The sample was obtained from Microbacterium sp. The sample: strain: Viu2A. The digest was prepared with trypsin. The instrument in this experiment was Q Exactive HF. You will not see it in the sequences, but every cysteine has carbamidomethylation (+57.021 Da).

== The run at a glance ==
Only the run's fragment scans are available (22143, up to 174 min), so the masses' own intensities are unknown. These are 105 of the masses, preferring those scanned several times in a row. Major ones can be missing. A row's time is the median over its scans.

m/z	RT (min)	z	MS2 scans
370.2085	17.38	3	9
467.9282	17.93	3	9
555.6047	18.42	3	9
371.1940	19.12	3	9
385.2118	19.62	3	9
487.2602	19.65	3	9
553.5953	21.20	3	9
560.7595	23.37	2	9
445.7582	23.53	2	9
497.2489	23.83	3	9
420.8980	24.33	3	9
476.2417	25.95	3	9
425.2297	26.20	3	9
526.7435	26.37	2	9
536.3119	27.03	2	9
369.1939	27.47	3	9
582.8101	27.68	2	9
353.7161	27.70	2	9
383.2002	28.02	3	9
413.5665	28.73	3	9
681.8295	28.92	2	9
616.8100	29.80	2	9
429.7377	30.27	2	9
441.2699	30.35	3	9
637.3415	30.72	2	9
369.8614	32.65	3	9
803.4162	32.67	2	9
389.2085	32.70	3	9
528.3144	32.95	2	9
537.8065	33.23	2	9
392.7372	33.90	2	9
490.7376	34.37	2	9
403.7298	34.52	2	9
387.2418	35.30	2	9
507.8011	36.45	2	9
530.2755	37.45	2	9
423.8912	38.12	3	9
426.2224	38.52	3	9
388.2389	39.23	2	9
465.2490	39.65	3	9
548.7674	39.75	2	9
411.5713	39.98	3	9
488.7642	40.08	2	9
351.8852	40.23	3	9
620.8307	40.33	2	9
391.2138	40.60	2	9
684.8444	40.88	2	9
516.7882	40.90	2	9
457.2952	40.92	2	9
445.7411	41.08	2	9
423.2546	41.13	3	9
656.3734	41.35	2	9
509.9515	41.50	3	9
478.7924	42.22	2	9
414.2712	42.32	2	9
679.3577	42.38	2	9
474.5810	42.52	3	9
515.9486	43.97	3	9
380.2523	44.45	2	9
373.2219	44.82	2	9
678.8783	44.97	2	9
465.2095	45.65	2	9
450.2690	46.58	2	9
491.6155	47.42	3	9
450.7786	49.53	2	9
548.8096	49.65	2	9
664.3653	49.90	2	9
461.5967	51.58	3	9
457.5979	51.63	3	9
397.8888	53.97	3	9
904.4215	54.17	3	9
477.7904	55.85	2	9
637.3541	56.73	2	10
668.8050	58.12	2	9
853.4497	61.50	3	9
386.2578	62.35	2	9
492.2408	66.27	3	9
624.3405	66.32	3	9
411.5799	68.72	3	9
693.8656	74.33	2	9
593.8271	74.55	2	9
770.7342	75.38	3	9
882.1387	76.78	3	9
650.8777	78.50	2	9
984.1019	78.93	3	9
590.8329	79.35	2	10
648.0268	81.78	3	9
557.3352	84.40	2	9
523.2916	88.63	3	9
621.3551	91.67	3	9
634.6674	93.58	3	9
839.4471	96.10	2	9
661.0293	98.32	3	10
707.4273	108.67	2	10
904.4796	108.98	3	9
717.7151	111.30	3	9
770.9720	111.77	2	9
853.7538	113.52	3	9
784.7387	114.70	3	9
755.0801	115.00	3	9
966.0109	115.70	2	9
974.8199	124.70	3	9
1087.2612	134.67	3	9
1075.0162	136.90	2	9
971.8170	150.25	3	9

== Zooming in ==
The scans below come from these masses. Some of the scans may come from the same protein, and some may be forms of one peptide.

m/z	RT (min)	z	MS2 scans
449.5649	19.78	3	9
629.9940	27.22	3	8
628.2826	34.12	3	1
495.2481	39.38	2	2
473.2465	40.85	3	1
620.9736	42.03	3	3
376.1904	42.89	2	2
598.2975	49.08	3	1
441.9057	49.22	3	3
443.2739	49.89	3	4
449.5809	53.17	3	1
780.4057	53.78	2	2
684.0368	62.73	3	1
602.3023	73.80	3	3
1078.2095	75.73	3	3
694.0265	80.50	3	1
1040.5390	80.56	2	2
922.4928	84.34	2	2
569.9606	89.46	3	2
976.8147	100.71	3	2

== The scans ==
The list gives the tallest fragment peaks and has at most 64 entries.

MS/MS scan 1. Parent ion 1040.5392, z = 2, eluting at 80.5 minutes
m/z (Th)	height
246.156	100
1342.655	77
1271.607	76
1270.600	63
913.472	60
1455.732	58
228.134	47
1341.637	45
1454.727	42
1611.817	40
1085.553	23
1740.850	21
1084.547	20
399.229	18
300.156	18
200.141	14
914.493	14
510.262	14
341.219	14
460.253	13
Candidates:
- QVLEGVIAGEGNPQEVVDAR | 90%
Source protein: Aspartyl/glutamyl-tRNA(Asn/Gln) amidotransferase subunit B (gatB, A0A4Y4B2E5, Microbacterium maritypicum)
Matched peaks: a2 at 200.141, b2 at 228.134, y2 at 246.156, int(LEG) at 300.156, b3 at 341.219, y4 at 460.253, b5-NH3 at 510.262, y8 at 913.472, y10 at 1084.547, y10 iso1 at 1085.553, y12 at 1270.600, y12 iso1 at 1271.607, y13 at 1341.637, y14 at 1454.727, y14 iso1 at 1455.732

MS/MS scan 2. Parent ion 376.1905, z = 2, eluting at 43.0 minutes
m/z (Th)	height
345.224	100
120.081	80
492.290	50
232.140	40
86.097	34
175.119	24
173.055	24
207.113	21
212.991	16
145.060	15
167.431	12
Candidates:
- DGSFLGR | 99%
Source protein: Putative phenylacetic acid degradation protein PaaN (MLI01_12710, A0A4Y4B432, Microbacterium maritypicum)
Matched peaks: immonium L/I at 86.097, immonium F at 120.081, a2 at 145.060, b2 at 173.055, y1 at 175.119, y2 at 232.140, y3 at 345.224, y4 at 492.290

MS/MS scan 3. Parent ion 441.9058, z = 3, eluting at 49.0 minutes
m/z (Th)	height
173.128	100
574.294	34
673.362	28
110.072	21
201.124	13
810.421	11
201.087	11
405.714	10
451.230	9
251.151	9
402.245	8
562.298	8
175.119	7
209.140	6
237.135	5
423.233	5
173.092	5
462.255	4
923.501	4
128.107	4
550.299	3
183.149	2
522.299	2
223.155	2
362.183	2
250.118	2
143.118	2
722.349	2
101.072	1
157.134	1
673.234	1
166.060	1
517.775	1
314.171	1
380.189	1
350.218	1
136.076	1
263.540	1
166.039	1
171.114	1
Candidates:
- SLAELHVGDQVR | 99%
Source protein: Putative phenylacetic acid degradation protein PaaN (MLI01_12710, A0A4Y4B432, Microbacterium maritypicum)
Matched peaks: immonium Q at 101.072, immonium H at 110.072, int(AE-CO) at 173.092, a2 at 173.128, y1 at 175.119, int(AE) at 201.087, b2 at 201.124, int(HV-CO) at 209.140, int(LH-CO) at 223.155, int(HV) at 237.135, int(LH) at 251.151, int(LAE) at 314.171, int(LHV) at 350.218, y3 at 402.245, y7^2 at 405.714, int(AELH) at 451.230, y8^2 at 462.255, y9-H2O^2 at 517.775, y10^2 at 562.298, y5 at 574.294, y6 at 673.362, y7 at 810.421, y8 at 923.501

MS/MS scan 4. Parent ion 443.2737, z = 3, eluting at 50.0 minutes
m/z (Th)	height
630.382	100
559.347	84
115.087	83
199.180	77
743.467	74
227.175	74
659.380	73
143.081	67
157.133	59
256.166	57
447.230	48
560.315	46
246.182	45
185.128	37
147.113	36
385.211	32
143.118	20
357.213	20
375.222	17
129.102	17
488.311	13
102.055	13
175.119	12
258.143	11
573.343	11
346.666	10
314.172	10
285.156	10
Candidates:
- AELKAALAALEVK via the M+1 peak | 50%
- AELKAALAAIEVK via the M+1 peak | 50%
The sequence fits with Ile and with Leu.
Source protein: Uncharacterized protein (NMQ05_16310, A0ACD4B5J6, Microbacterium maritypicum)
Matched peaks for the first candidate: immonium E at 102.055, y1-H2O at 129.102, y1 at 147.113, y2 at 246.182, int(AAL) at 256.166, b3 at 314.172, y3-H2O at 357.213, y3 at 375.222, int(AALE) at 385.211, y4 at 488.311, y5 at 559.347, y6 at 630.382, y7 at 743.467

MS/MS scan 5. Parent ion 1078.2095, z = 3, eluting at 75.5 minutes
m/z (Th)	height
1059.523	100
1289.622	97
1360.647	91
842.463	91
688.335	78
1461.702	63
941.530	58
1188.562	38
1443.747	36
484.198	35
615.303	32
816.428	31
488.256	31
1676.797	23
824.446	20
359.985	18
Candidates:
- IDDGTLKVVSGQTEISQTATEGWKAENAQR | 90%
Source protein: Sugar ABC transporter substrate-binding protein (xylF, A0A4Y4BA09, Microbacterium maritypicum)
Matched peaks: b5-H2O at 484.198, y4 at 488.256, b6 at 615.303, y6 at 688.335, y7 at 816.428, b8-H2O at 824.446, b8 at 842.463, b9 at 941.530, y9 at 1059.523, y10 at 1188.562, y11 at 1289.622, y12 at 1360.647, b14 at 1443.747, y13 at 1461.702, y15 at 1676.797

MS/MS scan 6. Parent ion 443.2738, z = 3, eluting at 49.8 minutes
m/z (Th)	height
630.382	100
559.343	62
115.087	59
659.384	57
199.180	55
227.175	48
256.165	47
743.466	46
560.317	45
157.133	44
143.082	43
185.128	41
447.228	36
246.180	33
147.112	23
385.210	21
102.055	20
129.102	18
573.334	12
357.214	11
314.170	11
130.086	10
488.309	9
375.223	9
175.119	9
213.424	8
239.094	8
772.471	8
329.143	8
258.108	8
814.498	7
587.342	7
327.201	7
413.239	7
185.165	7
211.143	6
Candidates:
- AELKAALAALEVK via the M+1 peak | 50%
- AELKAALAAIEVK via the M+1 peak | 50%
The sequence fits with Ile and with Leu.
Source protein: Uncharacterized protein (NMQ05_16310, A0ACD4B5J6, Microbacterium maritypicum)
Matched peaks for the first candidate: immonium E at 102.055, y1-H2O at 129.102, y1-NH3 at 130.086, y1 at 147.112, y2 at 246.180, int(AAL) at 256.165, b3 at 314.170, int(AALA) at 327.201, y3-H2O at 357.214, y3 at 375.223, int(AALE) at 385.210, int(ALEV) at 413.239, y4 at 488.309, y5 at 559.343, y6 at 630.382, y7 at 743.466, y8 at 814.498

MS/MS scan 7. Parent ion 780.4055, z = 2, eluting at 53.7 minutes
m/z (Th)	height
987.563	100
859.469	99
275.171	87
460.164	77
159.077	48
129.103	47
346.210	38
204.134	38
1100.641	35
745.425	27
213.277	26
Candidates:
- SAADDIKNAAEKAAGK | 99%
Source protein: CsbD family protein (NMQ05_15320, A0ACD4B4J5, Microbacterium maritypicum)
Matched peaks: y1-H2O at 129.103, b2 at 159.077, y2 at 204.134, y3 at 275.171, y4 at 346.210, b5 at 460.164, y8 at 745.425, y9 at 859.469, y10 at 987.563, y11 at 1100.641

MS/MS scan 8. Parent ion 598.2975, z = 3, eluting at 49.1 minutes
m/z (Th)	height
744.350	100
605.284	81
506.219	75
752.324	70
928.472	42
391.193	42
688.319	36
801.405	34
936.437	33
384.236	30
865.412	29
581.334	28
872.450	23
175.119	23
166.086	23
Candidates:
- ISGKDDQIALM(+15.99)VDSER | 99%
Source protein: Primosomal protein (PWF71_06030, A0AAJ5VDH8, Microbacterium maritypicum)
Matched peaks: y1 at 175.119, y3 at 391.193, y4 at 506.219, y5 at 605.284, b7 at 744.350, y6 at 752.324, y7-CH4SO at 801.405, y7 at 865.412, y8-CH4SO at 872.450, b9 at 928.472, y8 at 936.437

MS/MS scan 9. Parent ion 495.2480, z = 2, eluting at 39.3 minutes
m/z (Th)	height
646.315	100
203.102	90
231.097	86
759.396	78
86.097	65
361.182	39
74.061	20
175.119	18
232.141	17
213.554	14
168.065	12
Candidates:
- TELGLDEGR | 99%
Source protein: HAD family phosphatase (F6W70_12570, A0AAD3X0W6, Microbacterium maritypicum)
Matched peaks: a1 at 74.061, immonium L/I at 86.097, y1 at 175.119, a2 at 203.102, b2 at 231.097, y2 at 232.141, y3 at 361.182, y6 at 646.315, y7 at 759.396

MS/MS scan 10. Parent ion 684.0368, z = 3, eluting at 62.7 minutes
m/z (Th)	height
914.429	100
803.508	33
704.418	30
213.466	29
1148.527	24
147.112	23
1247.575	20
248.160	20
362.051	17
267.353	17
Candidates:
- NSIRQDAEYAVVKNTLTK | 90%
Source protein: 50S ribosomal protein L10 (rplJ, A0ACD4B453, Microbacterium maritypicum)
Matched peaks: y1 at 147.112, y2 at 248.160, y6 at 704.418, b8 at 914.429, b10 at 1148.527

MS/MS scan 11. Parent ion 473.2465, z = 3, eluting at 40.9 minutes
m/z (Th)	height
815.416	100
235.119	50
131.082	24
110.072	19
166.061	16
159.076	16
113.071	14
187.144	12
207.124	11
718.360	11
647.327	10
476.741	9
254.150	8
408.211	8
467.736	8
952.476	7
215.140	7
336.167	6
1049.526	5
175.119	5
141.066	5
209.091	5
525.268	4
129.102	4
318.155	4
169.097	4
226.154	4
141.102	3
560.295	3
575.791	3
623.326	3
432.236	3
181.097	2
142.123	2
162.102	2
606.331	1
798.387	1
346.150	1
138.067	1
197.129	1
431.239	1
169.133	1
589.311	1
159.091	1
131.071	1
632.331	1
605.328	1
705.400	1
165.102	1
Candidates:
- (+42.01)-PKTPPPEPVEER | 80%
Source protein: DNA topoisomerase (ATP-hydrolyzing) (F6W70_08890, A0AAD3ZZX7, Microbacterium maritypicum), if the peptide is right
Matched peaks: y1 at 175.119, y8-H2O^2 at 467.736, y8^2 at 476.741, y9^2 at 525.268, y10^2 at 575.791, y8 at 952.476, y9 at 1049.526

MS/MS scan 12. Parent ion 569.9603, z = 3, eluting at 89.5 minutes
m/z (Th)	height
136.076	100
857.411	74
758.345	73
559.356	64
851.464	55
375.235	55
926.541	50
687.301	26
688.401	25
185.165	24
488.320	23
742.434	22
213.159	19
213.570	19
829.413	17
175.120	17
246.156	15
Candidates:
- SAADRADAVYEALLSR | 99%
Source protein: tetrahydrofolate synthase (F6W70_09865, A0AAD3X5H5, Microbacterium maritypicum)
Matched peaks: immonium Y at 136.076, y1 at 175.120, y3 at 375.235, y4 at 488.320, y5 at 559.356, b7 at 687.301, y6 at 688.401, b8 at 758.345, a9 at 829.413, y7 at 851.464, b9 at 857.411

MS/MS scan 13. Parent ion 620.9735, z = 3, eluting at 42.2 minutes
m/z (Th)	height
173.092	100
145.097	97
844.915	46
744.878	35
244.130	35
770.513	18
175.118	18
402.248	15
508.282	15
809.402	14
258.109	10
Candidates:
- TAAEGATEDQLTRDVQR | 90%
Source protein: Ribonuclease E (F6W70_09845, A0AAD3X5V5, Microbacterium maritypicum)
Matched peaks: a2 at 145.097, b2 at 173.092, y1 at 175.118, b3 at 244.130, int(AEG) at 258.109, y3 at 402.248, y8^2 at 508.282, y13^2 at 744.878, y14^2 at 809.402, y15^2 at 844.915

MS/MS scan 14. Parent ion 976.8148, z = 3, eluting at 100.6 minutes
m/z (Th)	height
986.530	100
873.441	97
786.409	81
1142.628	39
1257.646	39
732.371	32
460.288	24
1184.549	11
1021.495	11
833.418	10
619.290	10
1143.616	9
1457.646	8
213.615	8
Candidates:
- RM(+15.99)DSILTSTYGSETLDGVLSPNDTLAR | 90%
Source protein: Sugar ABC transporter substrate-binding protein (xylF, A0A4Y4BA09, Microbacterium maritypicum)
Matched peaks: y4 at 460.288, b5 at 619.290, b6 at 732.371, y7 at 786.409, b7 at 833.418, y8 at 873.441, y9 at 986.530, b9 at 1021.495, y11 at 1142.628, b10 at 1184.549, y12 at 1257.646, b13 at 1457.646

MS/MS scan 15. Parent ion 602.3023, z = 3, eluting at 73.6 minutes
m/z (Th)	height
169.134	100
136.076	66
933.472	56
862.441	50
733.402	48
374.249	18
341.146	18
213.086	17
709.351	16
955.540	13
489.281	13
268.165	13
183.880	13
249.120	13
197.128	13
Candidates:
- PVATPDQYAEMLDRAK | 99%
Source protein: Fructose-bisphosphate aldolase (fbaA, A0AAD3X654, Microbacterium maritypicum)
Matched peaks: immonium Y at 136.076, a2 at 169.134, b2 at 197.128, int(PD) at 213.086, b3 at 268.165, int(PDQ) at 341.146, y3 at 374.249, y4 at 489.281, b7 at 709.351, y6 at 733.402, y7 at 862.441, y8 at 933.472

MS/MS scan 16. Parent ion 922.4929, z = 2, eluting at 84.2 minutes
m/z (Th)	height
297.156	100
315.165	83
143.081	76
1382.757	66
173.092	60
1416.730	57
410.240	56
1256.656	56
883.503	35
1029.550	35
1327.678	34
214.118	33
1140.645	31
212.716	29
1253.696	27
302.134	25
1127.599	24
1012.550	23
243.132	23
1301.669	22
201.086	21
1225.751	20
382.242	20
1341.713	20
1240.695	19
Candidates:
- AAATIDALREKLETAEAA | 99%
Source protein: 50S ribosomal protein L10 (rplJ, A0ACD4B453, Microbacterium maritypicum)
Matched peaks: b2 at 143.081, int(AT) at 173.092, int(AE) at 201.086, b3 at 214.118, int(LE) at 243.132, b4-H2O at 297.156, int(ETA) at 302.134, b4 at 315.165, b5-H2O at 410.240, b9 at 883.503, b10 at 1012.550, b11 at 1140.645, b12 at 1253.696, b13 at 1382.757, y13 at 1416.730

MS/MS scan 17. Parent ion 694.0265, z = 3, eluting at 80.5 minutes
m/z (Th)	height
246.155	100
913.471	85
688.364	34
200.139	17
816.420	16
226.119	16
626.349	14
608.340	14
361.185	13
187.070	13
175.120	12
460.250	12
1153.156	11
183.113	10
The same neutral mass as scan 1, in a different charge state and at about the same time. Recurring here: that scan's y2, y4 and y8.
Candidates:
- QVLEGVIAGEGNPQEVVDAR | 90%
Source protein: Aspartyl/glutamyl-tRNA(Asn/Gln) amidotransferase subunit B (gatB, A0A4Y4B2E5, Microbacterium maritypicum)
Matched peaks: y1 at 175.120, int(EG) at 187.070, a2 at 200.139, int(PQ) at 226.119, y2 at 246.155, y3 at 361.185, y4 at 460.250, b6-H2O at 608.340, b6 at 626.349, y6 at 688.364, y7 at 816.420, y8 at 913.471

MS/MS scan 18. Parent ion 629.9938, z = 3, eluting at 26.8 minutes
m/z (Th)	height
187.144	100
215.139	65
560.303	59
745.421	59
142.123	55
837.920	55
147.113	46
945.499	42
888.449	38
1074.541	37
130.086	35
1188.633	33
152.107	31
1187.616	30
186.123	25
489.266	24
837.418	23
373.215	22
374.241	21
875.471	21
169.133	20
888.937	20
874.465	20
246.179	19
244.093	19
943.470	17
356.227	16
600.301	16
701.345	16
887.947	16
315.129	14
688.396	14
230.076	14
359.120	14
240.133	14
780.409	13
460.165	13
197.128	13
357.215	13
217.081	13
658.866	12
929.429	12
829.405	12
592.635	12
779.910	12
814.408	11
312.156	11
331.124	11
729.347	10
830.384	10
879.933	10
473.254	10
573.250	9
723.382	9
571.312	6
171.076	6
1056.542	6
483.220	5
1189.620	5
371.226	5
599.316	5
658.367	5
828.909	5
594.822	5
Candidates:
- LTDNEKLEAEGKADQVK | 99%
Source protein: CsbD family protein (NMQ05_15320, A0ACD4B4J5, Microbacterium maritypicum)
Matched peaks: y1-NH3 at 130.086, y1 at 147.113, int(GK) at 186.123, a2 at 187.144, b2-H2O at 197.128, b2 at 215.139, int(TD) at 217.081, int(DN) at 230.076, int(NE) at 244.093, y2 at 246.179, b3-H2O at 312.156, int(ADQ) at 315.129, int(TDN) at 331.124, y3-H2O at 356.227, y3-NH3 at 357.215, int(DNE) at 359.120, int(EKL) at 371.226, y7^2 at 373.215, y3 at 374.241, int(TDNE) at 460.165, y9^2 at 473.254, y4 at 489.266, y5 at 560.303, b5 at 573.250, y12^2 at 658.367, y6 at 688.396, b6 at 701.345, y7 at 745.421, y14^2 at 779.910, y14^2 iso1 at 780.409, y15-NH3^2 at 828.909, y15^2 at 837.418, y8 at 874.465, y8 iso1 at 875.471, y16^2 at 887.947, b8 at 943.470, y9 at 945.499, y10-H2O at 1056.542, y10 at 1074.541, y11 at 1187.616

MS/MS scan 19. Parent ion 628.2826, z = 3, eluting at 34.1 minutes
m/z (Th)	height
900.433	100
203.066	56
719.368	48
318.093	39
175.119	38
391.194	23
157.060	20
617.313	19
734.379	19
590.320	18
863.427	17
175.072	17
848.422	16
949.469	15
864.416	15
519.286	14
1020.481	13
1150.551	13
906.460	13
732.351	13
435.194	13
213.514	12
Candidates:
- SDDATIDQHPADSAFHR | 90%
Source protein: Uncharacterized protein (NMQ05_16395, A0ACD4B536, Microbacterium maritypicum)
Matched peaks: a2 at 175.072, y1 at 175.119, b2 at 203.066, b3 at 318.093, y5 at 617.313, y8 at 900.433
Probable second peptide in the scan: YRDVTVEATEEAKSER, charge 3, m/z 628.31; its peaks: y3 at 391.194, y4 at 519.286, y6 at 719.368, b6 at 734.379, b7 at 863.427

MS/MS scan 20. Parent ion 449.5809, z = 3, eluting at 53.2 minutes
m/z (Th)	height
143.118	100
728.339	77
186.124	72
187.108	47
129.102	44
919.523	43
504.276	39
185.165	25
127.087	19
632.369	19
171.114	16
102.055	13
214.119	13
Candidates:
- NVDVSSIKELSR | 90%
Source protein: Oligoribonuclease (orn, A0ACD4B1E9, Microbacterium maritypicum)
Matched peaks: immonium E at 102.055, a2 at 186.124, b2 at 214.119, y4 at 504.276, y5 at 632.369, y8 at 919.523

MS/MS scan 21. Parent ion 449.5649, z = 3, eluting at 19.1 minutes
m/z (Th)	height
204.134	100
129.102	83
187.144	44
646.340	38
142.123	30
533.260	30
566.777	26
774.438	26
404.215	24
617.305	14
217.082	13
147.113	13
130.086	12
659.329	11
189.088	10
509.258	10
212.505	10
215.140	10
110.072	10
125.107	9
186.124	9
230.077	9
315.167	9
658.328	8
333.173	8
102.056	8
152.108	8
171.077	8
Against scan 18, the neutral mass is about 541.29 Da lighter. Recurring here: scan 18's b2 and y1. Moved by the same mass: that scan's y7 to 204.134 (y2 here), y8 to 333.173 (y3 here), y9 to 404.215 (y4 here), y10 to 533.260 (y5 here), y11 to 646.340 (y6 here).
Candidates:
- LTDNEKLEAEGK | 99%
Source protein: CsbD family protein (NMQ05_15320, A0ACD4B4J5, Microbacterium maritypicum)
Matched peaks: immonium E at 102.056, y1-H2O at 129.102, y1-NH3 at 130.086, y1 at 147.113, y2-H2O at 186.124, a2 at 187.144, int(TD-CO) at 189.088, y2 at 204.134, b2 at 215.140, int(TD) at 217.082, int(DN) at 230.077, y3-H2O at 315.167, y3 at 333.173, y4 at 404.215, y9^2 at 509.258, y5 at 533.260, y10^2 at 566.777, y11^2 at 617.305, y6 at 646.340, y7 at 774.438

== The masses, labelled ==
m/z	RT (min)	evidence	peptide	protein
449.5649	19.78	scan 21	LTDNEKLEAEGK	CsbD family protein (A0ACD4B4J5)
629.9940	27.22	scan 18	LTDNEKLEAEGKADQVK	CsbD family protein (A0ACD4B4J5)
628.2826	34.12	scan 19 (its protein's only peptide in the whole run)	SDDATIDQHPADSAFHR	Uncharacterized protein (A0ACD4B536) (rests on one peptide)
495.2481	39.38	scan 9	TELGLDEGR	HAD family phosphatase (A0AAD3X0W6)
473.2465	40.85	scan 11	(+42.01)-PKTPPPEPVEER (uncertain)	DNA topoisomerase (ATP-hydrolyzing) (A0AAD3ZZX7), if the peptide is right
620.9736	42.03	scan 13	TAAEGATEDQLTRDVQR	Ribonuclease E (A0AAD3X5V5)
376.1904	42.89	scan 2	DGSFLGR	Putative phenylacetic acid degradation protein PaaN (A0A4Y4B432)
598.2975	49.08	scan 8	ISGKDDQIALM(+15.99)VDSER	Primosomal protein (A0AAJ5VDH8)
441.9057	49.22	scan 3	SLAELHVGDQVR	Putative phenylacetic acid degradation protein PaaN (A0A4Y4B432)
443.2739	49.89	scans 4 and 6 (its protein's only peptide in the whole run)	AELKAALAALEVK via the M+1 peak (I or L uncertain)	Uncharacterized protein (A0ACD4B5J6) (rests on one peptide)
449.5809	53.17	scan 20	NVDVSSIKELSR	orn
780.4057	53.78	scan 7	SAADDIKNAAEKAAGK	CsbD family protein (A0ACD4B4J5)
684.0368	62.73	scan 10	NSIRQDAEYAVVKNTLTK	rplJ
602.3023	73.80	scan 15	PVATPDQYAEMLDRAK	fbaA
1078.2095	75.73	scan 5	IDDGTLKVVSGQTEISQTATEGWKAENAQR	xylF
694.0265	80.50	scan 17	QVLEGVIAGEGNPQEVVDAR	gatB
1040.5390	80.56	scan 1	QVLEGVIAGEGNPQEVVDAR	gatB
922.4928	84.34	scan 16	AAATIDALREKLETAEAA	rplJ
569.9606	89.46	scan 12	SAADRADAVYEALLSR	tetrahydrofolate synthase (A0AAD3X5H5)
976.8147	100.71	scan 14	RM(+15.99)DSILTSTYGSETLDGVLSPNDTLAR	xylF

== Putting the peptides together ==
- Scans 2 and 3: 2 peptides of Putative phenylacetic acid degradation protein PaaN (MLI01_12710, A0A4Y4B432, Microbacterium maritypicum). These scans cover residues 138-144 and 548-559 of its 693 residues.
- Scans 5 and 14: 2 peptides of Sugar ABC transporter substrate-binding protein (xylF, A0A4Y4BA09, Microbacterium maritypicum). These scans cover residues 205-261 of its 371 residues.
- Scans 7, 18 and 21: 3 peptides of CsbD family protein (NMQ05_15320, A0ACD4B4J5, Microbacterium maritypicum). These scans cover residues 2-17 and 25-41 of its 68 residues.
- Scans 10 and 16: 2 peptides of 50S ribosomal protein L10 (rplJ, A0ACD4B453, Microbacterium maritypicum). These scans cover residues 39-56 and 145-162 of its 162 residues.